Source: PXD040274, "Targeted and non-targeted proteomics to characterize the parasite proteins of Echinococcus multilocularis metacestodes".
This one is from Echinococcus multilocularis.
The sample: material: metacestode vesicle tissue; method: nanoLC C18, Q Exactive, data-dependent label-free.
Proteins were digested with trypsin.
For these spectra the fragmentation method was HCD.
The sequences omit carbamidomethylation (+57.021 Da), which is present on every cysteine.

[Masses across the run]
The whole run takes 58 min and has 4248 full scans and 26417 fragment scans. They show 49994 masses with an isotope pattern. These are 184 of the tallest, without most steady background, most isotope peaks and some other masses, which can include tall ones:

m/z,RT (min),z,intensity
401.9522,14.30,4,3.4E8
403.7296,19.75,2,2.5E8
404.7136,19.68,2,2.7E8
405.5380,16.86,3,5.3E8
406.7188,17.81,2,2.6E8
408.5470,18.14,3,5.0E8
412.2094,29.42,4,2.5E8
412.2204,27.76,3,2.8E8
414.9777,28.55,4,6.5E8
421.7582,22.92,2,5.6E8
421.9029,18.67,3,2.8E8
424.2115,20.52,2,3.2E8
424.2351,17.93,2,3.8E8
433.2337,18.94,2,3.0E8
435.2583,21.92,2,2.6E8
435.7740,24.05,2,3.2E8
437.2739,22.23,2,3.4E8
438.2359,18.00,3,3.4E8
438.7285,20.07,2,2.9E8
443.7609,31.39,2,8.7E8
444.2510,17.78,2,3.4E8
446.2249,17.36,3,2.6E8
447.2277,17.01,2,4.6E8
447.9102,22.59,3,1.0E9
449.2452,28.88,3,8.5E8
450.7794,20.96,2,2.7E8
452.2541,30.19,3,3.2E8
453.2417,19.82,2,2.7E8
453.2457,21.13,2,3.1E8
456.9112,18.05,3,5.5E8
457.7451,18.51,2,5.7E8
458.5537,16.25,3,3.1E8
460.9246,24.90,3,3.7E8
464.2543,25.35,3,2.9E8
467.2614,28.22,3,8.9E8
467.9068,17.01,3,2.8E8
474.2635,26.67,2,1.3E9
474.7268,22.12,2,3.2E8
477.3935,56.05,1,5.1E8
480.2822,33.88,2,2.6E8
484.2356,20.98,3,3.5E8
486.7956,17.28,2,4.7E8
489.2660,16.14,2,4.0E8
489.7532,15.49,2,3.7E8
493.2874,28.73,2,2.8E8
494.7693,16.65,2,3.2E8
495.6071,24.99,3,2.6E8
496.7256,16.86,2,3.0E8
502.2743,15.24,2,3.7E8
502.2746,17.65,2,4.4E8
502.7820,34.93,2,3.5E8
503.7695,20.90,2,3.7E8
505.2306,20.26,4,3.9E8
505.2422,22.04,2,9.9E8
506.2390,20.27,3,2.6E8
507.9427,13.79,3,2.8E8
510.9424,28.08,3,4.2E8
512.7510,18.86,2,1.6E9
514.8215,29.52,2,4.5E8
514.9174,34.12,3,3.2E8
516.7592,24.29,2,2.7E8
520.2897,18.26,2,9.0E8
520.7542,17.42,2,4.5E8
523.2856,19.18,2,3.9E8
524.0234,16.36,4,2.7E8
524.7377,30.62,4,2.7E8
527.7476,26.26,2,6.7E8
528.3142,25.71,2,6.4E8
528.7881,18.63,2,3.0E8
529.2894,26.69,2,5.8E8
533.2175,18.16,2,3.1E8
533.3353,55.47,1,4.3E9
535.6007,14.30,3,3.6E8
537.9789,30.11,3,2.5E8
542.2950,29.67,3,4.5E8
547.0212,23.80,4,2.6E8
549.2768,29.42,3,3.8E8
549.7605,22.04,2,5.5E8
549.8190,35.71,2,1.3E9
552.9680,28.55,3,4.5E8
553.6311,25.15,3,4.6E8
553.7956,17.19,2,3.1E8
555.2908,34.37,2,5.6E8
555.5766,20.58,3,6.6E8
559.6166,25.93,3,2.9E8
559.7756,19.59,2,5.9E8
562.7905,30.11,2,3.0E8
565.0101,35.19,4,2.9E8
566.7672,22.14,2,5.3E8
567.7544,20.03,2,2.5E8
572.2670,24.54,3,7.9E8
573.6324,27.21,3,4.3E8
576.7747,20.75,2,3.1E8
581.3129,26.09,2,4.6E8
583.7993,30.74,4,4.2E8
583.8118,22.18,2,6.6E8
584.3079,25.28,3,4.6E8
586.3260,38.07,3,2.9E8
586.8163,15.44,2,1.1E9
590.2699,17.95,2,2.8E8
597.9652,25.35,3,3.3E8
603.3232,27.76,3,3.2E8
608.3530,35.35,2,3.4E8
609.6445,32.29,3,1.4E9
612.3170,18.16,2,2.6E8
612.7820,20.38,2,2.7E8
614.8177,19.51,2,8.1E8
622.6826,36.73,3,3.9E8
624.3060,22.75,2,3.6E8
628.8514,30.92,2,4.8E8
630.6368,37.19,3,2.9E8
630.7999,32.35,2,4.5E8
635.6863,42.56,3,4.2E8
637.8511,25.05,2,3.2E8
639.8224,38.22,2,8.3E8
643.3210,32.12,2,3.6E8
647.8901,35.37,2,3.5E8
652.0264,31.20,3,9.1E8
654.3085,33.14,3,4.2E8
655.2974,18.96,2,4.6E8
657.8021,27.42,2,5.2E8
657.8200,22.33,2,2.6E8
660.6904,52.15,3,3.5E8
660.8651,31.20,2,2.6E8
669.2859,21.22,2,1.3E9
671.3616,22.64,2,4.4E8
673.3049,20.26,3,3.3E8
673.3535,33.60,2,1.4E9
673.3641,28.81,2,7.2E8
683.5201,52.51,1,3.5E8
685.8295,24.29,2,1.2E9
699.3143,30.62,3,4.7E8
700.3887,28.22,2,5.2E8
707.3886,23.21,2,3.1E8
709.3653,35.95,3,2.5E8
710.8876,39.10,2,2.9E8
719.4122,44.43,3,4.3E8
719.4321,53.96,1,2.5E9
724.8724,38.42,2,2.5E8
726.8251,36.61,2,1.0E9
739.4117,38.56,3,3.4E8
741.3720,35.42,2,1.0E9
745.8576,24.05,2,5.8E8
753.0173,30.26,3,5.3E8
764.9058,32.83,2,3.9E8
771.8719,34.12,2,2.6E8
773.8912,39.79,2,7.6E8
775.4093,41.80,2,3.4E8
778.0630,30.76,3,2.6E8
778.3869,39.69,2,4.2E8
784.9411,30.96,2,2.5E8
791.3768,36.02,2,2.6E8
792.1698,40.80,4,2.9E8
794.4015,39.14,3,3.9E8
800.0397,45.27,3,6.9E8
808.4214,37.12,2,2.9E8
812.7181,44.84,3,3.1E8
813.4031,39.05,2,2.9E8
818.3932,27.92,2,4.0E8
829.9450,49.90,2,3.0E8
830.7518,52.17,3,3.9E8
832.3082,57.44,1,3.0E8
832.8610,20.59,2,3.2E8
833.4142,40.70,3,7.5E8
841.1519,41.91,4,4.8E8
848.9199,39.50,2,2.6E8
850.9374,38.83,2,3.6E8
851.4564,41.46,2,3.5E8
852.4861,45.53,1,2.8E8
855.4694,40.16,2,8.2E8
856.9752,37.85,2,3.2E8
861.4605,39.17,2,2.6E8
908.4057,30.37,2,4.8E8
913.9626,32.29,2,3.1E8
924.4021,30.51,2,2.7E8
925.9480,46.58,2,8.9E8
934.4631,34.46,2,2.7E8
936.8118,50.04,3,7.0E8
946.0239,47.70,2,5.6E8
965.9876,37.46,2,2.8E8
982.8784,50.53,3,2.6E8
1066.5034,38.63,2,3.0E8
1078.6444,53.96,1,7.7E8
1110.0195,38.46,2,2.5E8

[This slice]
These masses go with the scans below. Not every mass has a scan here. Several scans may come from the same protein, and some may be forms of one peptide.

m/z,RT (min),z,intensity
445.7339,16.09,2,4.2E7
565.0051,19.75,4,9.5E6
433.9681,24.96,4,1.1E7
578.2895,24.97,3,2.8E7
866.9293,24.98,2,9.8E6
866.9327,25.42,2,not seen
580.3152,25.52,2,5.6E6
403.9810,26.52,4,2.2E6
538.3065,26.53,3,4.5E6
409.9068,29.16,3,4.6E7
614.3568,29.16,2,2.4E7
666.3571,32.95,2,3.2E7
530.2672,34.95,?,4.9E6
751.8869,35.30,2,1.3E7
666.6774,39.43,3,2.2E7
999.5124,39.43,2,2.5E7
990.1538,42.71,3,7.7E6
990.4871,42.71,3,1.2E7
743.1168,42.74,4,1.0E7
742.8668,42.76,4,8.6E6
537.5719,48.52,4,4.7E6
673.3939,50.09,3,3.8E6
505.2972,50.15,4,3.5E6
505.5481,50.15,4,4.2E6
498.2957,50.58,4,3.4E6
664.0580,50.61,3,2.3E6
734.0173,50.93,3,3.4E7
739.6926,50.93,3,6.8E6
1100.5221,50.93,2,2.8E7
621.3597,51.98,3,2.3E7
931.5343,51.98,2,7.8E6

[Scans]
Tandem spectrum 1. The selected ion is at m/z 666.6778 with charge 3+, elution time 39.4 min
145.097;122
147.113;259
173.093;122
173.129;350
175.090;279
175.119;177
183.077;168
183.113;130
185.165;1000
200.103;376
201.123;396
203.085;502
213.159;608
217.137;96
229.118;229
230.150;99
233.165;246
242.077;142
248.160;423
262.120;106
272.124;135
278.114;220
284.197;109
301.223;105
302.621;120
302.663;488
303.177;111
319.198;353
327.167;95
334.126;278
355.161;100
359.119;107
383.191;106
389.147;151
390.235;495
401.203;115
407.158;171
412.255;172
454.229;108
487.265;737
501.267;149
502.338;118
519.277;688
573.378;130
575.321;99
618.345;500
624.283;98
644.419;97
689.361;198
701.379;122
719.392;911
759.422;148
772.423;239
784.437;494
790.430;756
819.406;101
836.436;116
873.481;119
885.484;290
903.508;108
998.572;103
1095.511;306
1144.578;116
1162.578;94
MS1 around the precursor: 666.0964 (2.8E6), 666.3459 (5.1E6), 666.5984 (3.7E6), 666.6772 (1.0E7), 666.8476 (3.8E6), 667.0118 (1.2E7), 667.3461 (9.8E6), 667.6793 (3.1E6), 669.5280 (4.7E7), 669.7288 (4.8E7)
Ion assignments: {"147.113": "y1 +K", "248.160": "y2 +T", "319.198": "y3 +A", "390.235": "y4 +A", "519.277": "y5 +E", "618.345": "y6 +V", "719.392": "y7 +T", "790.430": "y8 +A", "903.508": "y9 +L", "213.159": "b2 +LV", "284.197": "b3 +A", "412.255": "b4 +Q", "575.321": "b5 +Y", "689.361": "b6 +N", "836.436": "b7 +F", "1095.511": "b10 +GSD", "230.150": "y2-H2O", "501.267": "y5-H2O", "701.379": "y7-H2O", "772.423": "y8-H2O", "1144.578": "y12-H2O", "819.406": "b7-NH3", "185.165": "a2", "145.097": "internal-AT-CO", "173.093": "internal-AT", "173.129": "internal-TV-CO", "183.113": "internal-TV-H2O", "200.103": "internal-AQ", "201.123": "internal-TV", "229.118": "internal-DL", "262.120": "internal-NF", "272.124": "internal-EAA", "278.114": "internal-YN", "401.203": "internal-DLAT", "407.158": "internal-FGSD"}
Assignment: LVAQYNFGSDLATVEAATK [0.99]

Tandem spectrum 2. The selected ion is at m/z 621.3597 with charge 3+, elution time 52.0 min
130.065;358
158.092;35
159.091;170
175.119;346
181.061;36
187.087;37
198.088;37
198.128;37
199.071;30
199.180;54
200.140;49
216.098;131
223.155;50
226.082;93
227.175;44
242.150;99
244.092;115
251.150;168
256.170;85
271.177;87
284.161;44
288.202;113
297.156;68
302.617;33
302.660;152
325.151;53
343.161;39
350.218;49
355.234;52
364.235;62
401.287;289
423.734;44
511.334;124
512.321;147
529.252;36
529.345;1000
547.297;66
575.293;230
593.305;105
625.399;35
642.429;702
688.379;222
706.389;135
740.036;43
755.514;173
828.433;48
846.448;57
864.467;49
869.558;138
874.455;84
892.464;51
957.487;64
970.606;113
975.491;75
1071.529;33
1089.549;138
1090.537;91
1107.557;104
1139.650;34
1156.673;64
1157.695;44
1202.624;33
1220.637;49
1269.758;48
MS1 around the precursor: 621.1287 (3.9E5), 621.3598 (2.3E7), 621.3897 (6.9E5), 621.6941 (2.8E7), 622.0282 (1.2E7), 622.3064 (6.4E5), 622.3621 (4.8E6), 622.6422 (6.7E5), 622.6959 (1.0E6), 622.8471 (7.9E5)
Ion assignments: {"175.119": "y1 +R", "288.202": "y2 +L", "401.287": "y3 +L", "529.345": "y4 +Q", "642.429": "y5 +L", "755.514": "y6 +L", "869.558": "y7 +N", "970.606": "y8 +T", "1156.673": "y9 +W", "1269.758": "y10 +L", "244.092": "b2 +EN", "343.161": "b3 +V", "593.305": "b5 +LH", "297.156": "b5^2", "706.389": "b6 +L", "892.464": "b7 +W", "1107.557": "b9 +TN", "1220.637": "b10 +L", "158.092": "y1-NH3", "271.177": "y2-NH3", "511.334": "y4-H2O", "512.321": "y4-NH3", "625.399": "y5-NH3", "1139.650": "y9-NH3", "226.082": "b2-H2O", "325.151": "b3-H2O", "575.293": "b5-H2O", "688.379": "b6-H2O", "874.455": "b7-H2O", "1089.549": "b9-H2O", "1090.537": "b9-NH3", "1202.624": "b10-H2O", "216.098": "a2", "864.467": "a7", "199.180": "internal-LL-CO", "223.155": "internal-LH-CO", "227.175": "internal-LL", "242.150": "internal-LQ", "251.150": "internal-LH", "350.218": "internal-VLH", "355.234": "internal-LLQ", "364.235": "internal-LHL", "159.091": "immonium W"}
Assignment: ENVLHLWTNLLQLLR [0.99]

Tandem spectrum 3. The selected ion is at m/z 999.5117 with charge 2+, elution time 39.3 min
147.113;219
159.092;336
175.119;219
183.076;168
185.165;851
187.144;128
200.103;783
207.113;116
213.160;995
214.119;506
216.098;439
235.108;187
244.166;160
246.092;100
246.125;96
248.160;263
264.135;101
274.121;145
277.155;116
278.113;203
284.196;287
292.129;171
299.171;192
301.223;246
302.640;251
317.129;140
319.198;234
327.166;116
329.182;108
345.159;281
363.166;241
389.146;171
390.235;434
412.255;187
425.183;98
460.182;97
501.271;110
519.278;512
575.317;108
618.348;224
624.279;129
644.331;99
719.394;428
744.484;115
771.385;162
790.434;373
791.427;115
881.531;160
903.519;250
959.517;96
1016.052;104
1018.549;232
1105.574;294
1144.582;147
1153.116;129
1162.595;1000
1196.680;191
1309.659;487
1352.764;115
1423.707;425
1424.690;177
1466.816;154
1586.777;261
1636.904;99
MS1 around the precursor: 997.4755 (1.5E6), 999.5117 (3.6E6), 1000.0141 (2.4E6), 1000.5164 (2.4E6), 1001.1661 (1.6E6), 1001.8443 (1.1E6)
The same neutral mass as scan 1, in a different charge state and at about the same time. The peaks in common include scan 1's y2, y3, y4, y5, y6, y7, y8 and y9.
Ion assignments: {"147.113": "y1 +K", "248.160": "y2 +T", "319.198": "y3 +A", "390.235": "y4 +A", "519.278": "y5 +E", "618.348": "y6 +V", "719.394": "y7 +T", "790.434": "y8 +A", "903.519": "y9 +L", "1018.549": "y10 +D", "1105.574": "y11 +S", "1162.595": "y12 +G", "1309.659": "y13 +F", "1423.707": "y14 +N", "1586.777": "y15 +Y", "213.160": "b2 +LV", "284.196": "b3 +A", "412.255": "b4 +Q", "575.317": "b5 +Y", "501.271": "y5-H2O", "1144.582": "y12-H2O", "185.165": "a2", "200.103": "internal-AQ", "264.135": "internal-QY-CO", "278.113": "internal-YN", "292.129": "internal-QY", "299.171": "internal-VAQ", "363.166": "internal-AQY", "425.183": "internal-YNF"}
Assignment: LVAQYNFGSDLATVEAATK [0.99]

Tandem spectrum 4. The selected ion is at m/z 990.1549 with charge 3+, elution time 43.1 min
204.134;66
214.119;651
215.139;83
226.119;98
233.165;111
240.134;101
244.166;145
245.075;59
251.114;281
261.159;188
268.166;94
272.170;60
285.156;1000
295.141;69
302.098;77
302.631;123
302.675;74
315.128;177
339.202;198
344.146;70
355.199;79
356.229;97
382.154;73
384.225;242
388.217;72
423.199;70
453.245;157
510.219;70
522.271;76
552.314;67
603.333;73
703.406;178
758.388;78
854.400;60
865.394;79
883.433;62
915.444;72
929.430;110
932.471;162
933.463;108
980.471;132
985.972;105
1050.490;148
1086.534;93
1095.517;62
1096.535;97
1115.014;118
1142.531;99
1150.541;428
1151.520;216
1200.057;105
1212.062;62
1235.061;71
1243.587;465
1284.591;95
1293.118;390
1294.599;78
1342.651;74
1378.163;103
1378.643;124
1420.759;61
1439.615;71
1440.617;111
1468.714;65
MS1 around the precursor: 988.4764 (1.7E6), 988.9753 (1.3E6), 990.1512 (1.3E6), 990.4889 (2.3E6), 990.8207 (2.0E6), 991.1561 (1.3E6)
Ion assignments: {"703.406": "y5", "932.471": "y7 +ND", "865.394": "y13^2", "929.430": "y14^2 +Q", "985.972": "y15^2 +L", "1050.490": "y16^2 +E", "1115.014": "y17^2 +E", "1150.541": "y18^2 +A", "1200.057": "y19^2 +V", "1243.587": "y20^2 +S", "1293.118": "y21^2 +V", "1342.651": "y22^2 +V", "1378.163": "y23^2 +A", "214.119": "b2 +VN", "285.156": "b3 +A", "384.225": "b4 +V", "915.444": "y7-NH3", "1235.061": "y20-NH3^2", "1284.591": "y21-NH3^2", "552.314": "b6-H2O", "356.229": "a4"}
Assignment: VNAVVSVAEELQLENYYDNDRIQMR [0.99]

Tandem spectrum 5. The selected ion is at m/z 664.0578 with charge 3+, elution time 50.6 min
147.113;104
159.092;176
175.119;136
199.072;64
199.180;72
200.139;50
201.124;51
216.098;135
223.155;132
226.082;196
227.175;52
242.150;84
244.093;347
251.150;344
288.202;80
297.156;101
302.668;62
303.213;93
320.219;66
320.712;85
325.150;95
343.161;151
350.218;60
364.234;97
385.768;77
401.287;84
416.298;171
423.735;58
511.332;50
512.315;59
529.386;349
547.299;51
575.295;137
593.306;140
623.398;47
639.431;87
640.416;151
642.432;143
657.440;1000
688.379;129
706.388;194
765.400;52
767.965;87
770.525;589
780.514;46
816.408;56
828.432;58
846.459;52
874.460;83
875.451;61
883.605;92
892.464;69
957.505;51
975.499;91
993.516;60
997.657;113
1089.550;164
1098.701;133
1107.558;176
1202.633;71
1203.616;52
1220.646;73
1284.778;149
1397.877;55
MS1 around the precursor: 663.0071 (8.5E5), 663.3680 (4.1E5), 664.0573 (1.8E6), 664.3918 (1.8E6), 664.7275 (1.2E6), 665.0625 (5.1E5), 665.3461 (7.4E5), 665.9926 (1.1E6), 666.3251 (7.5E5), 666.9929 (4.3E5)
Against scan 2, this peptide measures about 128.09 Da heavier. Recurring here: that scan's b2, b3, b5, b5^2, b6, b7, b9 and b10. Moved by the same mass: that scan's y1 to 303.213 (y2 here), y2 to 416.298 (y3 here), y3 to 529.386 (y4 here), y4 to 657.440 (y5 here), y5 to 770.525 (y6 here).
Ion assignments: {"147.113": "y1 +K", "303.213": "y2 +R", "416.298": "y3 +L", "529.386": "y4 +L", "657.440": "y5 +Q", "770.525": "y6 +L", "385.768": "y6^2", "883.605": "y7 +L", "997.657": "y8 +N", "1098.701": "y9 +T", "1284.778": "y10 +W", "767.965": "y12^2 +HL", "244.093": "b2 +EN", "343.161": "b3 +V", "593.306": "b5 +LH", "297.156": "b5^2", "706.388": "b6 +L", "892.464": "b7 +W", "993.516": "b8 +T", "1107.558": "b9 +N", "1220.646": "b10 +L", "200.139": "y3-NH3^2", "640.416": "y5-NH3", "320.712": "y5-NH3^2", "226.082": "b2-H2O", "325.150": "b3-H2O", "575.295": "b5-H2O", "688.379": "b6-H2O", "874.460": "b7-H2O", "975.499": "b8-H2O", "1089.550": "b9-H2O", "1202.633": "b10-H2O", "1203.616": "b10-NH3", "216.098": "a2", "199.180": "internal-LL-CO", "223.155": "internal-LH-CO", "227.175": "internal-LL", "242.150": "internal-LQ", "251.150": "internal-LH", "350.218": "internal-VLH", "364.234": "internal-LHL", "511.332": "internal-QLLR", "159.092": "immonium W"}
Assignment: ENVLHLWTNLLQLLRK [0.99]

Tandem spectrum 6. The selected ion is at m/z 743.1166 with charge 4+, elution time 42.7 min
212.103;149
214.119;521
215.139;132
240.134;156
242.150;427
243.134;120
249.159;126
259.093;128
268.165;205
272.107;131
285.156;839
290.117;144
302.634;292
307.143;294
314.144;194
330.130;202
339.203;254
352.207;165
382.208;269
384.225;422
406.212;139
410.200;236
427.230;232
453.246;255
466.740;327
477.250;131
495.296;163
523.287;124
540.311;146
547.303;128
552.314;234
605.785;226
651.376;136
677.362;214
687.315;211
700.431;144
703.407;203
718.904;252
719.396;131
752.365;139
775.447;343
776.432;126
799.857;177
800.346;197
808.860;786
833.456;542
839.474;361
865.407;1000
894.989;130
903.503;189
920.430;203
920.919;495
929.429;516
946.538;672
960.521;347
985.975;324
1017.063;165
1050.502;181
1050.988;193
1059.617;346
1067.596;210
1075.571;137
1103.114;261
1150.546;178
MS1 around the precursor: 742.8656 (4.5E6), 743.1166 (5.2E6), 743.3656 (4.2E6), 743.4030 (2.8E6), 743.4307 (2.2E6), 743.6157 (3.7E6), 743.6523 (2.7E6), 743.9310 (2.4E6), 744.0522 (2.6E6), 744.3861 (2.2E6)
Ion assignments: {"547.303": "y4", "703.407": "y5 +R", "352.207": "y5^2", "466.740": "y7^2 +ND", "605.785": "y9^2 +YD", "687.315": "y10^2 +Y", "808.860": "y12^2 +EN", "865.407": "y13^2 +L", "929.429": "y14^2 +Q", "985.975": "y15^2 +L", "1050.502": "y16^2 +E", "1150.546": "y18^2 +AE", "214.119": "b2 +VN", "285.156": "b3 +A", "384.225": "b4 +V", "799.857": "y12-H2O^2", "800.346": "y12-NH3^2", "920.430": "y14-H2O^2", "920.919": "y14-NH3^2", "552.314": "b6-H2O", "651.376": "b7-H2O", "215.139": "internal-EL-CO", "242.150": "internal-LQ", "243.134": "internal-EL", "259.093": "internal-EE", "330.130": "internal-AEE"}
Assignment: VNAVVSVAEELQLENYYDNDRIQMR at M+1 [0.99]

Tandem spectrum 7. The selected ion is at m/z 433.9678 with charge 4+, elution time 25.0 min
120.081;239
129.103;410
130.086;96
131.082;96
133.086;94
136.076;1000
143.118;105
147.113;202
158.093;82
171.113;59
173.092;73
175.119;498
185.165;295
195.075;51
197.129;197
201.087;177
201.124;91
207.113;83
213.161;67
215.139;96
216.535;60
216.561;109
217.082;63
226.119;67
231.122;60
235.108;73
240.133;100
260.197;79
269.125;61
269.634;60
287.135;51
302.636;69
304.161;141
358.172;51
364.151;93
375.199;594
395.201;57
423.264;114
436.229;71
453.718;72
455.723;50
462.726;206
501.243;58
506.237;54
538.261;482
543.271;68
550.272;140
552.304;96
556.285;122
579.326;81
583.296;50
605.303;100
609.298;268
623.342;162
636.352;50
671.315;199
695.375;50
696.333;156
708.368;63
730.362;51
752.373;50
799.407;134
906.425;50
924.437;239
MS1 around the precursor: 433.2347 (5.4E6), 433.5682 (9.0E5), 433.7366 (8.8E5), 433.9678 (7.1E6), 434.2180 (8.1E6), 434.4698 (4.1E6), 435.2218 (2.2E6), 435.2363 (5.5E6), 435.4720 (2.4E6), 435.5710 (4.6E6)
Ion assignments: {"175.119": "y1 +R", "304.161": "y2 +E", "375.199": "y3 +A", "538.261": "y4 +Y", "269.634": "y4^2", "609.298": "y5 +A", "696.333": "y6 +S", "395.201": "b3 +KHE", "579.326": "b5 +AI", "708.368": "b6 +E", "924.437": "b8 +TD", "462.726": "b8^2", "158.093": "y1-NH3", "287.135": "y2-NH3", "358.172": "y3-NH3", "906.425": "b8-H2O", "453.718": "b8-H2O^2", "671.315": "b12-NH3^2", "173.092": "internal-EA-CO", "201.087": "internal-EA", "201.124": "internal-IS", "207.113": "internal-AY-CO", "217.082": "internal-TD", "235.108": "internal-AY", "364.151": "internal-YAE", "136.076": "immonium Y"}
Assignment: KHEAIETDISAYAER [0.99]

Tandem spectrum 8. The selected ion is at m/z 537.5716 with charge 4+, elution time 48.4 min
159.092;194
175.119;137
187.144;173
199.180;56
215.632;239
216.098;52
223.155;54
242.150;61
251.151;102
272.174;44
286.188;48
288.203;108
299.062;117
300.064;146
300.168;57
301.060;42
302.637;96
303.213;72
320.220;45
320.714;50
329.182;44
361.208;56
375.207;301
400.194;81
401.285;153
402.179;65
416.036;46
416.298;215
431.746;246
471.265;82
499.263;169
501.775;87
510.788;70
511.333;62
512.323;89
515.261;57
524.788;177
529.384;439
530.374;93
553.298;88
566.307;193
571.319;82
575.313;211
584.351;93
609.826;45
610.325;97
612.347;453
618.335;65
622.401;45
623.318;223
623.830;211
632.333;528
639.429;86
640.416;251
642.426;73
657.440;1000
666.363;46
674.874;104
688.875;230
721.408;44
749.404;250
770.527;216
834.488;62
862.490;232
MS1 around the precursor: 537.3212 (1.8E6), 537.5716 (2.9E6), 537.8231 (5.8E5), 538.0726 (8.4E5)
Ion assignments: {"303.213": "y2 +RK", "416.298": "y3 +L", "529.384": "y4 +L", "657.440": "y5 +Q", "770.527": "y6 +L", "400.194": "b3 +REN", "499.263": "b4 +V", "612.347": "b5 +L", "749.404": "b6 +H", "375.207": "b6^2", "862.490": "b7 +L", "431.746": "b7^2", "524.788": "b8^2 +W", "575.313": "b9^2 +T", "632.333": "b10^2 +N", "688.875": "b11^2 +L", "286.188": "y2-NH3", "640.416": "y5-NH3", "320.714": "y5-NH3^2", "566.307": "b9-H2O^2", "471.265": "a4", "584.351": "a5", "721.408": "a6", "216.098": "internal-TN", "223.155": "internal-LH-CO", "242.150": "internal-LQ", "251.151": "internal-LH", "329.182": "internal-TNL", "402.179": "internal-WTN", "511.333": "internal-QLLR", "515.261": "internal-LWTN", "159.092": "immonium W"}
Assignment: RENVLHLWTNLLQLLRK at M+1 [0.99]

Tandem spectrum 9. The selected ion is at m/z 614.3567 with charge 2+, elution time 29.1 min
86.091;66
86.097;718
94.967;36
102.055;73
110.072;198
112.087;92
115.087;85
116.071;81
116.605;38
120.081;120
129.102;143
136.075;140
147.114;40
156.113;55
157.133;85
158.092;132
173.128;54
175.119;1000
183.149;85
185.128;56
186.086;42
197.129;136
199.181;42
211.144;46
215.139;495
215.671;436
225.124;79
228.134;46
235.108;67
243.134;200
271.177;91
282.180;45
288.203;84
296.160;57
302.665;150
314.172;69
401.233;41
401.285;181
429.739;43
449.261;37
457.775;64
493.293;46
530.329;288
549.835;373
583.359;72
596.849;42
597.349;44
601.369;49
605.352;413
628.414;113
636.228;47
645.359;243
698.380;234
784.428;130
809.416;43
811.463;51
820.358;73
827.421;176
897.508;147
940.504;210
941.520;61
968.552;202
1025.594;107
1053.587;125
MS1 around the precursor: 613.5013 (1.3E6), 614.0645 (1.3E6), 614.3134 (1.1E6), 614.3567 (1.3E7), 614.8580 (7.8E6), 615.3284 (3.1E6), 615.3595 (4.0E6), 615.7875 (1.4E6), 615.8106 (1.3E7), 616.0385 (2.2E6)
Ion assignments: {"175.119": "y1 +R", "288.203": "y2 +I", "401.285": "y3 +L", "530.329": "y4 +E", "645.359": "y5 +D", "401.233": "y6^2 +R", "457.775": "y7^2 +L", "493.293": "y8^2 +A", "549.835": "y9^2 +L", "243.134": "b2 +EL", "314.172": "b3 +A", "583.359": "b5 +LR", "698.380": "b6 +D", "827.421": "b7 +E", "940.504": "b8 +L", "1053.587": "b9 +I", "158.092": "y1-NH3", "271.177": "y2-NH3", "784.428": "y6-NH3", "897.508": "y7-NH3", "449.261": "y7-NH3^2", "968.552": "y8-NH3", "225.124": "b2-H2O", "296.160": "b3-H2O", "809.416": "b7-H2O", "102.055": "a1", "215.139": "a2", "1025.594": "a9", "605.352": "p-H2O^2", "157.133": "internal-LA-CO", "185.128": "internal-LA", "86.097": "immonium L/I", "112.087": "immonium R-NH3"}
Assignment: ELALRDELIR [0.99]

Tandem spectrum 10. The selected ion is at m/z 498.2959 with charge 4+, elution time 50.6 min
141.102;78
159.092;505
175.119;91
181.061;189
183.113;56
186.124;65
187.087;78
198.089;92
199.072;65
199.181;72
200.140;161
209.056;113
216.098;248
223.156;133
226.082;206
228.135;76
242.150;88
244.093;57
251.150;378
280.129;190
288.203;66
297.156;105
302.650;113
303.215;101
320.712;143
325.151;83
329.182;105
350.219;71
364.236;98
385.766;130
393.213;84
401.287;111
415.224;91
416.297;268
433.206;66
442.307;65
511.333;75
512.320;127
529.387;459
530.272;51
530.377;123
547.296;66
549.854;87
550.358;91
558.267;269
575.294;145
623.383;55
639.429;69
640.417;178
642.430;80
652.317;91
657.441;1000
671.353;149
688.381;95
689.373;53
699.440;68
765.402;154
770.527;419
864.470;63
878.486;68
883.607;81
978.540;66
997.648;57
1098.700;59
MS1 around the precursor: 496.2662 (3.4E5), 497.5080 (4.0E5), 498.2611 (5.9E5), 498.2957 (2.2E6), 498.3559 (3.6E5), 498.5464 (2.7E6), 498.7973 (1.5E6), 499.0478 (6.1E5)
The same neutral mass as scan 5, at another charge and at about the same time. Shared peaks include that scan's y3, y4, y5, y6, y6^2, y7, y8 and y9.
Ion assignments: {"303.215": "y2 +RK", "416.297": "y3 +L", "529.387": "y4 +L", "657.441": "y5 +Q", "770.527": "y6 +L", "385.766": "y6^2", "883.607": "y7 +L", "442.307": "y7^2", "997.648": "y8 +N", "1098.700": "y9 +T", "549.854": "y9^2", "699.440": "y11^2 +LW", "244.093": "b2 +EN", "297.156": "b5^2 +VLH", "200.140": "y3-NH3^2", "640.417": "y5-NH3", "320.712": "y5-NH3^2", "226.082": "b2-H2O", "325.151": "b3-H2O", "575.294": "b5-H2O", "688.381": "b6-H2O", "216.098": "a2", "223.156": "internal-LH-CO", "228.135": "internal-NL", "242.150": "internal-LQ", "251.150": "internal-LH", "329.182": "internal-TNL", "350.219": "internal-VLH", "364.236": "internal-LHL", "511.333": "internal-QLLR", "159.092": "immonium W", "550.358": "y9^2 M+1"}
Assignment: ENVLHLWTNLLQLLRK [0.99]

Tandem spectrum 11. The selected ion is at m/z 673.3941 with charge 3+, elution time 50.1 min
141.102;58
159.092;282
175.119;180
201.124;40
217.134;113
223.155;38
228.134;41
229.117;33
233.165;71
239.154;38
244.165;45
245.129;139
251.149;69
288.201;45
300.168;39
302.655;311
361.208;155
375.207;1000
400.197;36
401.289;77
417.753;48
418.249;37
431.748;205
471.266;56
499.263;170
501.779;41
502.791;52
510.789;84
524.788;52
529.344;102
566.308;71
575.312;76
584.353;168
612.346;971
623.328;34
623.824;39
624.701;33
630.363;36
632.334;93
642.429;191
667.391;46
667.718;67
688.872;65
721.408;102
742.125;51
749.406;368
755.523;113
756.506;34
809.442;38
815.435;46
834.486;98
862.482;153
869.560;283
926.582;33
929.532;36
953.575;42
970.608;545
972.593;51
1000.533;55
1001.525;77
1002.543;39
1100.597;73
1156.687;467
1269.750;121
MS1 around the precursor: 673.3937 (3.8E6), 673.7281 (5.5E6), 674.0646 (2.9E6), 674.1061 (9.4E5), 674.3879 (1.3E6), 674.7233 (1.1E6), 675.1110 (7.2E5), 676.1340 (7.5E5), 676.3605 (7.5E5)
Against scan 2, this peptide measures about 156.10 Da heavier. Shared peaks include that scan's y3, y4, y5, y6, y7, y8, y9 and y10. Shifted by that mass, divided by the ion's charge: that scan's b2 to 400.197 (b3 here), b3 to 499.263 (b4 here), b5 to 749.406 (b6 here), b5^2 to 375.207 (b6^2 here), b6 to 862.482 (b7 here).
Ion assignments: {"175.119": "y1 +R", "288.201": "y2 +L", "401.289": "y3 +L", "529.344": "y4 +Q", "642.429": "y5 +L", "755.523": "y6 +L", "869.560": "y7 +N", "970.608": "y8 +T", "1156.687": "y9 +W", "1269.750": "y10 +L", "400.197": "b3 +REN", "499.263": "b4 +V", "612.346": "b5 +L", "749.406": "b6 +H", "375.207": "b6^2", "862.482": "b7 +L", "431.748": "b7^2", "524.788": "b8^2 +W", "575.312": "b9^2 +T", "632.334": "b10^2 +N", "688.872": "b11^2 +L", "809.442": "b13^2 +LQ", "953.575": "y8-NH3", "566.308": "b9-H2O^2", "623.328": "b10-H2O^2", "623.824": "b10-NH3^2", "471.266": "a4", "584.353": "a5", "721.408": "a6", "667.391": "p-H2O^3", "667.718": "p-NH3^3", "223.155": "internal-LH-CO", "228.134": "internal-NL", "251.149": "internal-LH", "159.092": "immonium W"}
Assignment: RENVLHLWTNLLQLLR [0.99]

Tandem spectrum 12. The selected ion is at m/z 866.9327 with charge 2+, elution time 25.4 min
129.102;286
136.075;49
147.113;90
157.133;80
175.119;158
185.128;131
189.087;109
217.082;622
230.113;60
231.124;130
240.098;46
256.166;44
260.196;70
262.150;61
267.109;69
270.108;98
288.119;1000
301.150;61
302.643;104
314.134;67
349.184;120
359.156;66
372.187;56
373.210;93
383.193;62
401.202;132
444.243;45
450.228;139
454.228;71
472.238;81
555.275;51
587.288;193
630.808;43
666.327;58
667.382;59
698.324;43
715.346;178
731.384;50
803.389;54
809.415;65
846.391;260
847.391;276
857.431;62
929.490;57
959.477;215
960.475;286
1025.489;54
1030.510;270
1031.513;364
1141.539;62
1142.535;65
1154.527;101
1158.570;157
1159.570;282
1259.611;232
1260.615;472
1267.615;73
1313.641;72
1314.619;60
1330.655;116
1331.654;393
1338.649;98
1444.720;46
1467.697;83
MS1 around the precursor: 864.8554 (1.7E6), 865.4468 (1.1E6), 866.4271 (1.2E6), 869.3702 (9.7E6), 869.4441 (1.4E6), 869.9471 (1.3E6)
Ion assignments: {"175.119": "y1 +R", "1025.489": "y9", "1154.527": "y10 +E", "1267.615": "y11 +I", "1338.649": "y12 +A", "1467.697": "y13 +E", "809.415": "b7", "715.346": "b13^2", "136.075": "immonium Y"}
Assignment: KHEAIETDISAYAER [0.90]

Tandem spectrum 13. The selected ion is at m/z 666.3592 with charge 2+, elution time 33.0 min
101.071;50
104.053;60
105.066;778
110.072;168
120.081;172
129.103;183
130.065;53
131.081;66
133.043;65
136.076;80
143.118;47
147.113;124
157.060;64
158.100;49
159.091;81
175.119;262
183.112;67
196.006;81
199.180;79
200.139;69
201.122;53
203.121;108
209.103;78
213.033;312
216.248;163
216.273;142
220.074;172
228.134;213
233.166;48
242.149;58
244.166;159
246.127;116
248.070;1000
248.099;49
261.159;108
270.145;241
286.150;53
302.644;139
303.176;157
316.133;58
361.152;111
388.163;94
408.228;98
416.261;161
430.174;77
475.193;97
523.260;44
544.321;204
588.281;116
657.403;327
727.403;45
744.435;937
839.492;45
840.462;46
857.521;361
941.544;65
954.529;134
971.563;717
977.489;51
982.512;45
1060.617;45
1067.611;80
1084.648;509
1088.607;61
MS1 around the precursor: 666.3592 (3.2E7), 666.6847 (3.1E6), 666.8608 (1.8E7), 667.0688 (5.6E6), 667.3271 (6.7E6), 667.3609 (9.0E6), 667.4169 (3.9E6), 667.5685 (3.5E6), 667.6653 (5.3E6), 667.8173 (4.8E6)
Ion assignments: {"175.119": "y1 +R", "303.176": "y2 +Q", "416.261": "y3 +L", "544.321": "y4 +Q", "657.403": "y5 +L", "744.435": "y6 +S", "857.521": "y7 +L", "971.563": "y8 +N", "1084.648": "y9 +L", "248.070": "b2 +SC", "361.152": "b3 +L", "475.193": "b4 +N", "588.281": "b5 +L", "286.150": "y2-NH3", "727.403": "y6-NH3", "954.529": "y8-NH3", "1067.611": "y9-NH3", "220.074": "a2", "183.112": "internal-LS-H2O", "200.139": "internal-LN-CO", "201.122": "internal-LS", "228.134": "internal-LN", "242.149": "internal-LQ", "388.163": "internal-CLN", "101.071": "immonium Q", "133.043": "immonium C(cam)"}
Assignment: SCLNLSLQLQR [0.99]

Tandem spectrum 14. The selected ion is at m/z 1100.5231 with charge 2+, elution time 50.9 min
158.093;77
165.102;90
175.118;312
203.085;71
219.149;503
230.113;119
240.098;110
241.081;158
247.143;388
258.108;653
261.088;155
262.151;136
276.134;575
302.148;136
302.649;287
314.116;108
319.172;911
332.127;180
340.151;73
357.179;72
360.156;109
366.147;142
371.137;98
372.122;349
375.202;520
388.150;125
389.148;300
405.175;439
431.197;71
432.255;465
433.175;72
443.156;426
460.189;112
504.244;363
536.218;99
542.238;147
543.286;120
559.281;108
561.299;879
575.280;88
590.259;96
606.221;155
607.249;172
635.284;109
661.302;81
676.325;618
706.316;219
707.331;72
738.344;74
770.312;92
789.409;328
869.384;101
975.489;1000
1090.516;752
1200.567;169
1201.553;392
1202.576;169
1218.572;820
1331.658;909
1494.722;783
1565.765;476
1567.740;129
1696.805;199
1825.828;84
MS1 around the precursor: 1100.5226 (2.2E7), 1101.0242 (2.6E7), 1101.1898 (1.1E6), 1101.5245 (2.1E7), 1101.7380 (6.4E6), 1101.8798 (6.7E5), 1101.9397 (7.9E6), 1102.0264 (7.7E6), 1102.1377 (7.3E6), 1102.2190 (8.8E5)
Ion assignments: {"175.118": "y1 +R", "262.151": "y2 +S", "319.172": "y3 +G", "432.255": "y4 +I", "561.299": "y5 +E", "676.325": "y6 +D", "789.409": "y7 +I", "975.489": "y8 +W", "1090.516": "y9 +D", "1218.572": "y10 +Q", "1331.658": "y11 +L", "1494.722": "y12 +Y", "1565.765": "y13 +A", "1696.805": "y14 +M", "1825.828": "y15 +E", "247.143": "b2 +VF", "375.202": "b3 +Q", "504.244": "b4 +E", "635.284": "b5 +M", "706.316": "b6 +A", "869.384": "b7 +Y", "158.093": "y1-NH3", "302.148": "y3-NH3", "543.286": "y5-H2O", "1200.567": "y10-H2O", "1201.553": "y10-NH3", "219.149": "a2", "203.085": "internal-MA", "230.113": "internal-QE-CO", "240.098": "internal-QE-H2O", "258.108": "internal-QE", "261.088": "internal-EM", "276.134": "internal-FQ", "314.116": "internal-EMA-H2O", "332.127": "internal-EMA", "357.179": "internal-LQD", "366.147": "internal-MAY", "371.137": "internal-QEM-H2O", "389.148": "internal-QEM", "405.175": "internal-FQE", "536.218": "internal-FQEM"}
Assignment: VFQEMAYLQDWIDEIGSR [0.99]

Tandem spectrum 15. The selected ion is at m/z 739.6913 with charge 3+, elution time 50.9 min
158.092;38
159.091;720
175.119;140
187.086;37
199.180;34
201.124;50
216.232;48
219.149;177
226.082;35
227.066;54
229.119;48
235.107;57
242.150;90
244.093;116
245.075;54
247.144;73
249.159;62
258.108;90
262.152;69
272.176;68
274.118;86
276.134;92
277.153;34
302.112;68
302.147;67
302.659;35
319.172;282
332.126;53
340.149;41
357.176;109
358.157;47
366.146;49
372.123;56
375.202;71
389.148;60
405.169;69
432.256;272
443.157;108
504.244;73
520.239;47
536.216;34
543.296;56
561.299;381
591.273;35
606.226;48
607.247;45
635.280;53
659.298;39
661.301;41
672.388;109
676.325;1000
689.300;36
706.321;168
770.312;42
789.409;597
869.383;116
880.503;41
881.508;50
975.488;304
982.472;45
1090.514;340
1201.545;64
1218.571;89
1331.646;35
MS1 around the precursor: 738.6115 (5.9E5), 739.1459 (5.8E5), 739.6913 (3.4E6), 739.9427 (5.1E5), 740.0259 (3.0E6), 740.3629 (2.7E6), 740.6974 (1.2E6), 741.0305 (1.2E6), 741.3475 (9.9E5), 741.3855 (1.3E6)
Ion assignments: {"175.119": "y1 +R", "262.152": "y2 +S", "319.172": "y3 +G", "432.256": "y4 +I", "561.299": "y5 +E", "676.325": "y6 +D", "789.409": "y7 +I", "975.488": "y8 +W", "1090.514": "y9 +D", "1218.571": "y10 +Q", "1331.646": "y11 +L", "706.321": "y17^3", "247.144": "b2 +VF", "375.202": "b3 +Q", "504.244": "b4 +E", "158.092": "y1-NH3", "302.147": "y3-NH3", "659.298": "y6-NH3", "1201.545": "y10-NH3", "219.149": "a2", "201.124": "internal-ID-CO", "227.066": "internal-DE-H2O", "229.119": "internal-ID", "235.107": "internal-AY", "242.150": "internal-LQ", "244.093": "internal-QD", "245.075": "internal-DE", "249.159": "internal-YL-CO", "258.108": "internal-QE", "274.118": "internal-DW-CO", "276.134": "internal-FQ", "277.153": "internal-YL", "302.112": "internal-DW", "340.149": "internal-IDE-H2O", "357.176": "internal-LQD", "358.157": "internal-IDE", "520.239": "internal-YLQD", "159.091": "immonium W"}
Assignment: VFQEM(ox)AYLQDWIDEIGSR at M+1 [0.90]

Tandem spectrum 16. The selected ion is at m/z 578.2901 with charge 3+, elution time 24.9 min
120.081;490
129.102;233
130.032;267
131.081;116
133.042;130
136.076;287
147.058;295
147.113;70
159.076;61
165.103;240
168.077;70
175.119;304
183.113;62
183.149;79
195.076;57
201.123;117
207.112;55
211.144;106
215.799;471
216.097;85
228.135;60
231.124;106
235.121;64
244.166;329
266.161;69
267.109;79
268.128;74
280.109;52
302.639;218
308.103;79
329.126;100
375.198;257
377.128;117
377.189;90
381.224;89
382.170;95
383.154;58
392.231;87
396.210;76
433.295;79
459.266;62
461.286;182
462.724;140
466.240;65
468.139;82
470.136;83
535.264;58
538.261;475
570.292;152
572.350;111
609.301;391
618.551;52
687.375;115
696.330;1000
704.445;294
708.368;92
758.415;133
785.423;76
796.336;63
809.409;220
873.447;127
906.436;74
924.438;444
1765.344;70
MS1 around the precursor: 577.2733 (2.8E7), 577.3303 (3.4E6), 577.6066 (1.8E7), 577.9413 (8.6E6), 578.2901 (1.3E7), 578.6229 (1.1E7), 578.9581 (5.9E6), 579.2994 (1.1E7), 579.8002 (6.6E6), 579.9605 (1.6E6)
The same neutral mass as scan 7, at another charge and at about the same time. The peaks in common include scan 7's b6, b8, b8^2, y1, y3, y4, y5 and y6.
Ion assignments: {"175.119": "y1 +R", "375.198": "y3 +AE", "538.261": "y4 +Y", "609.301": "y5 +A", "696.330": "y6 +S", "266.161": "b2 +KH", "466.240": "b4 +EA", "708.368": "b6 +IE", "809.409": "b7 +T", "924.438": "b8 +D", "462.724": "b8^2", "377.189": "b3-H2O", "396.210": "b7-H2O^2", "906.436": "b8-H2O", "136.076": "immonium Y"}
Assignment: KHEAIETDISAYAER [0.99]

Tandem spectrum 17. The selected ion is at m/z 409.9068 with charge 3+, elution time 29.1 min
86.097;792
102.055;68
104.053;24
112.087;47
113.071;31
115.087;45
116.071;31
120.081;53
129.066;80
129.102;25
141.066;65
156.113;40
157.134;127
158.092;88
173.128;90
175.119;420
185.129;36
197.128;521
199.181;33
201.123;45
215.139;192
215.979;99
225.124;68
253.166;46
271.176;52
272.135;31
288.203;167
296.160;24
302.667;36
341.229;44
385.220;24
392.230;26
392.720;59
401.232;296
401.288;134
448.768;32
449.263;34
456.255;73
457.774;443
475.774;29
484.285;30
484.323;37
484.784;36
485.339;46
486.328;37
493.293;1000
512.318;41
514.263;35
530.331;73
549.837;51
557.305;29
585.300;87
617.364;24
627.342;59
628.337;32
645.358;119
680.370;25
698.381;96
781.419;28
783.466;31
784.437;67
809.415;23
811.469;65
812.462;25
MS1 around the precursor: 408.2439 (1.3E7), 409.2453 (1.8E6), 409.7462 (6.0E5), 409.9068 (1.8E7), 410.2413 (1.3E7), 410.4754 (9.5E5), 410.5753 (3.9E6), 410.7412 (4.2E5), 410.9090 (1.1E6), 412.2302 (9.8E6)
Same neutral mass as scan 9, in a different charge state and at about the same time. Recurring here: that scan's y2, y3, y4, y5, y6^2, y7^2, y8^2 and y9^2.
Ion assignments: {"175.119": "y1 +R", "288.203": "y2 +I", "401.288": "y3 +L", "530.331": "y4 +E", "645.358": "y5 +D", "401.232": "y6^2 +R", "457.774": "y7^2 +L", "493.293": "y8^2 +A", "549.837": "y9^2 +L", "698.381": "b6", "158.092": "y1-NH3", "271.176": "y2-NH3", "512.318": "y4-H2O", "627.342": "y5-H2O", "628.337": "y5-NH3", "784.437": "y6-NH3", "392.230": "y6-H2O^2", "392.720": "y6-NH3^2", "448.768": "y7-H2O^2", "449.263": "y7-NH3^2", "484.285": "y8-H2O^2", "484.784": "y8-NH3^2", "225.124": "b2-H2O", "296.160": "b3-H2O", "680.370": "b6-H2O", "809.415": "b7-H2O", "102.055": "a1", "215.139": "a2", "157.134": "internal-LA-CO", "185.129": "internal-LA", "272.135": "internal-RD", "341.229": "internal-ALR", "385.220": "internal-LRD", "456.255": "internal-ALRD", "514.263": "internal-LRDE", "86.097": "immonium L/I", "112.087": "immonium R-NH3"}
Assignment: ELALRDELIR [0.99]

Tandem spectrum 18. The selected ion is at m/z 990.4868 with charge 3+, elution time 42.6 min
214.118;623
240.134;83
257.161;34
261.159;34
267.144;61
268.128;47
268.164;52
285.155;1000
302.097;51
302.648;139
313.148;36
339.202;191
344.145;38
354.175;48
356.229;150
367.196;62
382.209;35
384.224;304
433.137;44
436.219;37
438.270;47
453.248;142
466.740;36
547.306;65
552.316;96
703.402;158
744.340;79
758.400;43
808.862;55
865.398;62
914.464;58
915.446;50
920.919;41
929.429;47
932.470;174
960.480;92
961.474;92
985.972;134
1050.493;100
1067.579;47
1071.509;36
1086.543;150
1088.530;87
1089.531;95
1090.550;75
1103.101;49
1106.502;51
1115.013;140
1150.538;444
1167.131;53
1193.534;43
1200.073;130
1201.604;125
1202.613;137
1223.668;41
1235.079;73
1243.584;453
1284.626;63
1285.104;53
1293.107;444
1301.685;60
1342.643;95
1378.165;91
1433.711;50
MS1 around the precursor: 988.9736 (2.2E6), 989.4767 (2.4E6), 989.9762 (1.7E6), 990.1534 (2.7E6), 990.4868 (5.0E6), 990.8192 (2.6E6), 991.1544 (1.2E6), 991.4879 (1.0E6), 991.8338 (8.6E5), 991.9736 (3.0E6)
Ion assignments: {"547.306": "y4", "703.402": "y5 +R", "932.470": "y7 +ND", "466.740": "y7^2", "744.340": "y11^2", "808.862": "y12^2 +E", "865.398": "y13^2 +L", "929.429": "y14^2 +Q", "985.972": "y15^2 +L", "1050.493": "y16^2 +E", "1115.013": "y17^2 +E", "1150.538": "y18^2 +A", "1200.073": "y19^2 +V", "1243.584": "y20^2 +S", "1293.107": "y21^2 +V", "1342.643": "y22^2 +V", "1378.165": "y23^2 +A", "214.118": "b2 +VN", "285.155": "b3 +A", "384.224": "b4 +V", "914.464": "y7-H2O", "915.446": "y7-NH3", "1193.534": "y9-NH3", "920.919": "y14-NH3^2", "1106.502": "y17-NH3^2", "1235.079": "y20-NH3^2", "267.144": "b3-H2O", "268.128": "b3-NH3", "367.196": "b4-NH3", "552.316": "b6-H2O", "257.161": "a3", "356.229": "a4"}
Assignment: VNAVVSVAEELQLENYYDNDRIQMR at M+1 [0.99]

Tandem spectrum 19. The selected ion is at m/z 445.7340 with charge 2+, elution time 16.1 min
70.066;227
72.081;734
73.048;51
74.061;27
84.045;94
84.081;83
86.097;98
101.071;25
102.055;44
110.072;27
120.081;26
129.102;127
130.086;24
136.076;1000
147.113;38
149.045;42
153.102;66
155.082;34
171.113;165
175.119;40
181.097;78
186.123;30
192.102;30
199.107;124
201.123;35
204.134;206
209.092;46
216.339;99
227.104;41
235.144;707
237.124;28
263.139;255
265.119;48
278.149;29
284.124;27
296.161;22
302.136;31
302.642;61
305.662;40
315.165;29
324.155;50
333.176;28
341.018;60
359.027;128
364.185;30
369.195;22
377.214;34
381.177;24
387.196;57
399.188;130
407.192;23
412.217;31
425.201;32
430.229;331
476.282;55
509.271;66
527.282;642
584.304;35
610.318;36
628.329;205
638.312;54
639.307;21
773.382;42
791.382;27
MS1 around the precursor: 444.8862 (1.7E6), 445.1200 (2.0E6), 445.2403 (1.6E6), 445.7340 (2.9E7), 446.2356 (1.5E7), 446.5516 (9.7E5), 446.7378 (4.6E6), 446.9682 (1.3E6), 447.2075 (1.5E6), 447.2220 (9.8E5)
Ion assignments: {"147.113": "y1 +K", "204.134": "y2 +G", "333.176": "y3 +E", "430.229": "y4 +P", "527.282": "y5 +P", "628.329": "y6 +T", "263.139": "b2 +VY", "364.185": "b3 +T", "129.102": "y1-H2O", "130.086": "y1-NH3", "186.123": "y2-H2O", "315.165": "y3-H2O", "412.217": "y4-H2O", "509.271": "y5-H2O", "610.318": "y6-H2O", "305.662": "y6-H2O^2", "773.382": "y7-H2O", "387.196": "y7-H2O^2", "235.144": "a2", "171.113": "internal-TP-CO", "181.097": "internal-TP-H2O", "199.107": "internal-TP", "209.092": "internal-PE-H2O", "227.104": "internal-PE", "237.124": "internal-YT-CO", "265.119": "internal-YT", "278.149": "internal-TPP-H2O", "284.124": "internal-PEG", "296.161": "internal-TPP", "324.155": "internal-PPE", "381.177": "internal-PPEG", "425.201": "internal-TPPE", "70.066": "immonium P", "72.081": "immonium V", "74.061": "immonium T", "84.045": "immonium E-H2O", "84.081": "immonium K-NH3", "102.055": "immonium E", "136.076": "immonium Y"}
Assignment: VYTPPEGK [0.99]

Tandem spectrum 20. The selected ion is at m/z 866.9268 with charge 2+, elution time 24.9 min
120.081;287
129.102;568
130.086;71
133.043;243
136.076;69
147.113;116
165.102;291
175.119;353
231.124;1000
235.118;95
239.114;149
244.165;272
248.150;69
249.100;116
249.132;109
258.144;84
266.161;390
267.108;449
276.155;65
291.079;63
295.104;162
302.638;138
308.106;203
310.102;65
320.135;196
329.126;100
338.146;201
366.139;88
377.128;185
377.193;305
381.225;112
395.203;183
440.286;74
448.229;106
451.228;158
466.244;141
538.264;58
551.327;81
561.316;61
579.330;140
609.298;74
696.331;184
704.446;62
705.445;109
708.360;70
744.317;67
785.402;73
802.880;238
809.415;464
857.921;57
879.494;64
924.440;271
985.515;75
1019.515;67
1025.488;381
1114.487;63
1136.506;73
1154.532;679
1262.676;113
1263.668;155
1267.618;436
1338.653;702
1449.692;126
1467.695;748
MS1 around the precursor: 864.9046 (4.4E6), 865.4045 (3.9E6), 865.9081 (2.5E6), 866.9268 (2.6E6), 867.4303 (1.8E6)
Same neutral mass as scan 7, at another charge and at about the same time. Recurring here: that scan's b3, b5, b8, y1, y4, y5 and y6.
Ion assignments: {"175.119": "y1 +R", "538.264": "y4 +YAE", "609.298": "y5 +A", "696.331": "y6 +S", "1025.488": "y9 +TDI", "1154.532": "y10 +E", "1267.618": "y11 +I", "1338.653": "y12 +A", "1467.695": "y13 +E", "802.880": "y14^2 +H", "266.161": "b2 +KH", "395.203": "b3 +E", "466.244": "b4 +A", "579.330": "b5 +I", "809.415": "b7 +ET", "924.440": "b8 +D", "1449.692": "y13-H2O", "248.150": "b2-H2O", "249.132": "b2-NH3", "377.193": "b3-H2O", "448.229": "b4-H2O", "561.316": "b5-H2O", "1019.515": "b9-H2O", "551.327": "a5", "857.921": "p-H2O^2", "239.114": "internal-HE-CO", "249.100": "internal-HE-H2O", "267.108": "internal-HE", "320.135": "internal-HEA-H2O", "338.146": "internal-HEA", "451.228": "internal-HEAI", "136.076": "immonium Y"}
Assignment: KHEAIETDISAYAER [0.99]

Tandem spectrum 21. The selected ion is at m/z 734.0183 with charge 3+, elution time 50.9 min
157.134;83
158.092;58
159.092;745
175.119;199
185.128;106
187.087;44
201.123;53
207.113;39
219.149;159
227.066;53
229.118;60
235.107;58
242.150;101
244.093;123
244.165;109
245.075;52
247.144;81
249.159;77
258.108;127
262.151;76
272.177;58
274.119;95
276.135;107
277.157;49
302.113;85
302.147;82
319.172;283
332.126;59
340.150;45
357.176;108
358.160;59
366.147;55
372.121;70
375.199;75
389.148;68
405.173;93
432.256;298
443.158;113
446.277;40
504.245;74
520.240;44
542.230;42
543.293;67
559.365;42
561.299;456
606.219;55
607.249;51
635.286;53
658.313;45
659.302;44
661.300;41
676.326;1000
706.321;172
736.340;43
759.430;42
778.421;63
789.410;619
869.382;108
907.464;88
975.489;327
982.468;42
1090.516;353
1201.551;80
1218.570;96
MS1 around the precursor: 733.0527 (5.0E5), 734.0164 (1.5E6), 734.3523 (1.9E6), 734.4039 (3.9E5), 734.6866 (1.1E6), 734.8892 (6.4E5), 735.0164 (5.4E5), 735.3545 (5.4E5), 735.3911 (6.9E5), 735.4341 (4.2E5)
Same neutral mass as scan 14, in a different charge state and at about the same time. Recurring here: that scan's y3, y4, y5, y6, y7, y8, y9 and y10.
Ion assignments: {"175.119": "y1 +R", "262.151": "y2 +S", "319.172": "y3 +G", "432.256": "y4 +I", "561.299": "y5 +E", "676.326": "y6 +D", "789.410": "y7 +I", "975.489": "y8 +W", "1090.516": "y9 +D", "1218.570": "y10 +Q", "247.144": "b2 +VF", "375.199": "b3 +Q", "504.245": "b4 +E", "635.286": "b5 +M", "706.321": "b6 +A", "869.382": "b7 +Y", "982.468": "b8 +L", "158.092": "y1-NH3", "302.147": "y3-NH3", "543.293": "y5-H2O", "658.313": "y6-H2O", "659.302": "y6-NH3", "1201.551": "y10-NH3", "219.149": "a2", "201.123": "internal-ID-CO", "207.113": "internal-AY-CO", "227.066": "internal-DE-H2O", "229.118": "internal-ID", "235.107": "internal-AY", "242.150": "internal-LQ", "244.093": "internal-QD", "245.075": "internal-DE", "249.159": "internal-YL-CO", "258.108": "internal-QE", "274.119": "internal-DW-CO", "276.135": "internal-FQ", "277.157": "internal-YL", "302.113": "internal-DW", "332.126": "internal-EMA", "340.150": "internal-IDE-H2O", "357.176": "internal-LQD", "358.160": "internal-IDE", "366.147": "internal-MAY", "389.148": "internal-QEM", "405.173": "internal-FQE", "520.240": "internal-YLQD", "159.092": "immonium W"}
Assignment: VFQEMAYLQDWIDEIGSR [0.99]

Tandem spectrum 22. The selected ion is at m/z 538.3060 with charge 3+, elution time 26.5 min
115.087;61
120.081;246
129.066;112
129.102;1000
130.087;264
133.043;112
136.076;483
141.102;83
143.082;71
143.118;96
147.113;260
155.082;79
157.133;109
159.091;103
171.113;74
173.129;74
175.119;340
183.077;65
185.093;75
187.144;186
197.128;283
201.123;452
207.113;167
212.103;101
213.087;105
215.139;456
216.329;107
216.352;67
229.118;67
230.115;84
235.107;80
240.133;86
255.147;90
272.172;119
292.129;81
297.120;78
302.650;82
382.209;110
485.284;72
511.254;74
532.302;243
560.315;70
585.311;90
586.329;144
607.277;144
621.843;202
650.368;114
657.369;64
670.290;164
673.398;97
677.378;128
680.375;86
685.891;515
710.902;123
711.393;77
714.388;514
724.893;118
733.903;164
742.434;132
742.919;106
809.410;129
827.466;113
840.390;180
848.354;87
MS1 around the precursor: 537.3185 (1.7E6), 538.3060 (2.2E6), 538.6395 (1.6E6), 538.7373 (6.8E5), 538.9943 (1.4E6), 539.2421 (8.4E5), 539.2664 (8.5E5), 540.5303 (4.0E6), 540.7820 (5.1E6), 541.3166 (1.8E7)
Relative to scan 9, this peptide measures about 385.20 Da heavier. Shifted by that mass, divided by the ion's charge: scan 9's y1 to 560.315 (y4 here), y2 to 673.398 (y5 here), y7^2 to 650.368 (y10^2 here), y8^2 to 685.891 (y11^2 here), y9^2 to 742.434 (y12^2 here).
Ion assignments: {"147.113": "y1 +K", "560.315": "y4 +RQE", "673.398": "y5 +I", "650.368": "y10^2", "685.891": "y11^2 +A", "742.434": "y12^2 +L", "733.903": "b12^2", "129.102": "y1-H2O", "130.087": "y1-NH3", "677.378": "y11-NH3^2", "680.375": "b6-H2O", "809.410": "b7-H2O", "724.893": "b12-H2O^2", "215.139": "a2", "532.302": "p-H2O^3"}
Assignment: ELALRDELIRQEK [0.99]

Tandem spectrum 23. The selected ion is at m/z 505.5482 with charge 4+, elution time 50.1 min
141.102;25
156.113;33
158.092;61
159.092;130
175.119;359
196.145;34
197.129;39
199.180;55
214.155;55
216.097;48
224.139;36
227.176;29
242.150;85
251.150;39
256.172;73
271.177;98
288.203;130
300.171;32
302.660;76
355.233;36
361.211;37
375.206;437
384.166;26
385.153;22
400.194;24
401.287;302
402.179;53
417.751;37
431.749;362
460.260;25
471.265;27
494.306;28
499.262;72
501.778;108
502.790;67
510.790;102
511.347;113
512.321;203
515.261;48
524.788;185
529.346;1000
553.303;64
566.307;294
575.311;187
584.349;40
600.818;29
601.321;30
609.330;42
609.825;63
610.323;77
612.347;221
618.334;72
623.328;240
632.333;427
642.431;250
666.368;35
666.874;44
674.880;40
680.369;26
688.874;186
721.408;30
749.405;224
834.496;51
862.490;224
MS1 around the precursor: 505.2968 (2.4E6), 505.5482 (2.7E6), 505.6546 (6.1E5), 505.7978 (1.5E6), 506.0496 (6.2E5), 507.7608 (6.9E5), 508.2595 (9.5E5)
Ion assignments: {"175.119": "y1 +R", "288.203": "y2 +L", "401.287": "y3 +L", "529.346": "y4 +Q", "642.431": "y5 +L", "400.194": "b3 +REN", "499.262": "b4 +V", "612.347": "b5 +L", "749.405": "b6 +H", "375.206": "b6^2", "862.490": "b7 +L", "431.749": "b7^2", "524.788": "b8^2 +W", "575.311": "b9^2 +T", "632.333": "b10^2 +N", "688.874": "b11^2 +L", "158.092": "y1-NH3", "271.177": "y2-NH3", "512.321": "y4-NH3", "566.307": "b9-H2O^2", "623.328": "b10-H2O^2", "680.369": "b11-NH3^2", "471.265": "a4", "584.349": "a5", "721.408": "a6", "834.496": "a7", "199.180": "internal-LL-CO", "214.155": "internal-LQ-CO", "216.097": "internal-TN", "227.176": "internal-LL", "242.150": "internal-LQ", "251.150": "internal-LH", "300.171": "internal-LW", "355.233": "internal-LLQ", "384.166": "internal-WTN-H2O", "402.179": "internal-WTN", "515.261": "internal-LWTN", "159.092": "immonium W"}
Assignment: RENVLHLWTNLLQLLR at M+1 [0.99]

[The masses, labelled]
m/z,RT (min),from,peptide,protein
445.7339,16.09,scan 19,VYTPPEGK,Spectrin beta chain (A0A068YF82)
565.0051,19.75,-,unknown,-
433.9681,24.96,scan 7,KHEAIETDISAYAER,Spectrin beta chain (A0A068YF82)
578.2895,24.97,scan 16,KHEAIETDISAYAER,Spectrin beta chain (A0A068YF82)
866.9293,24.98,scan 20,KHEAIETDISAYAER,Spectrin beta chain (A0A068YF82)
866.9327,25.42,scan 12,KHEAIETDISAYAER,Spectrin beta chain (A0A068YF82)
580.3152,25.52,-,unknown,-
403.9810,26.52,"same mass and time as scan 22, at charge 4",ELALRDELIRQEK,Spectrin beta chain (A0A068YF82)
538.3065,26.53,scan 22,ELALRDELIRQEK,Spectrin beta chain (A0A068YF82)
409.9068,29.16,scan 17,ELALRDELIR,Spectrin beta chain (A0A068YF82)
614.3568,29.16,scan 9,ELALRDELIR,Spectrin beta chain (A0A068YF82)
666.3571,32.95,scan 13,SCLNLSLQLQR,Spectrin beta chain (A0A068YF82)
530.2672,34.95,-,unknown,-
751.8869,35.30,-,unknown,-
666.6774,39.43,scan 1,LVAQYNFGSDLATVEAATK,Spectrin beta chain (A0A068YF82)
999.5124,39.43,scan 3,LVAQYNFGSDLATVEAATK,Spectrin beta chain (A0A068YF82)
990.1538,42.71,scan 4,VNAVVSVAEELQLENYYDNDRIQMR,Spectrin beta chain (A0A068YF82)
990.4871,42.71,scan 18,VNAVVSVAEELQLENYYDNDRIQMR at M+1,Spectrin beta chain (A0A068YF82)
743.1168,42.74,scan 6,VNAVVSVAEELQLENYYDNDRIQMR at M+1,Spectrin beta chain (A0A068YF82)
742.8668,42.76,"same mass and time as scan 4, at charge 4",VNAVVSVAEELQLENYYDNDRIQMR,Spectrin beta chain (A0A068YF82)
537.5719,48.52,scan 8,RENVLHLWTNLLQLLRK at M+1,Spectrin beta chain (A0A068YF82)
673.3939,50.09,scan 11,RENVLHLWTNLLQLLR,Spectrin beta chain (A0A068YF82)
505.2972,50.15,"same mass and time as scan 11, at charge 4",RENVLHLWTNLLQLLR,Spectrin beta chain (A0A068YF82)
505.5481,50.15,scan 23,RENVLHLWTNLLQLLR at M+1,Spectrin beta chain (A0A068YF82)
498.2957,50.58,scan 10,ENVLHLWTNLLQLLRK,Spectrin beta chain (A0A068YF82)
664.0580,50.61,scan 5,ENVLHLWTNLLQLLRK,Spectrin beta chain (A0A068YF82)
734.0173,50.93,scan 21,VFQEMAYLQDWIDEIGSR,Spectrin beta chain (A0A068YF82)
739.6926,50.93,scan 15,VFQEM(ox)AYLQDWIDEIGSR at M+1,Spectrin beta chain (A0A068YF82)
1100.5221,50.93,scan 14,VFQEMAYLQDWIDEIGSR,Spectrin beta chain (A0A068YF82)
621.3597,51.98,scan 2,ENVLHLWTNLLQLLR,Spectrin beta chain (A0A068YF82)
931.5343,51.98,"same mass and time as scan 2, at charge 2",ENVLHLWTNLLQLLR,Spectrin beta chain (A0A068YF82)

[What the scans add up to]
- Scans 1, 2, 3, 4, 5, 6, 7, 8, 9, 10, 11, 12, 13, 14, 15, 16, 17, 18, 19, 20, 21, 22 and 23: 12 peptides of Spectrin beta chain (EmuJ_000849000, A0A068YF82). These scans cover residues 366-373, 393-405, 430-505 and 508-536 of its 2332 residues.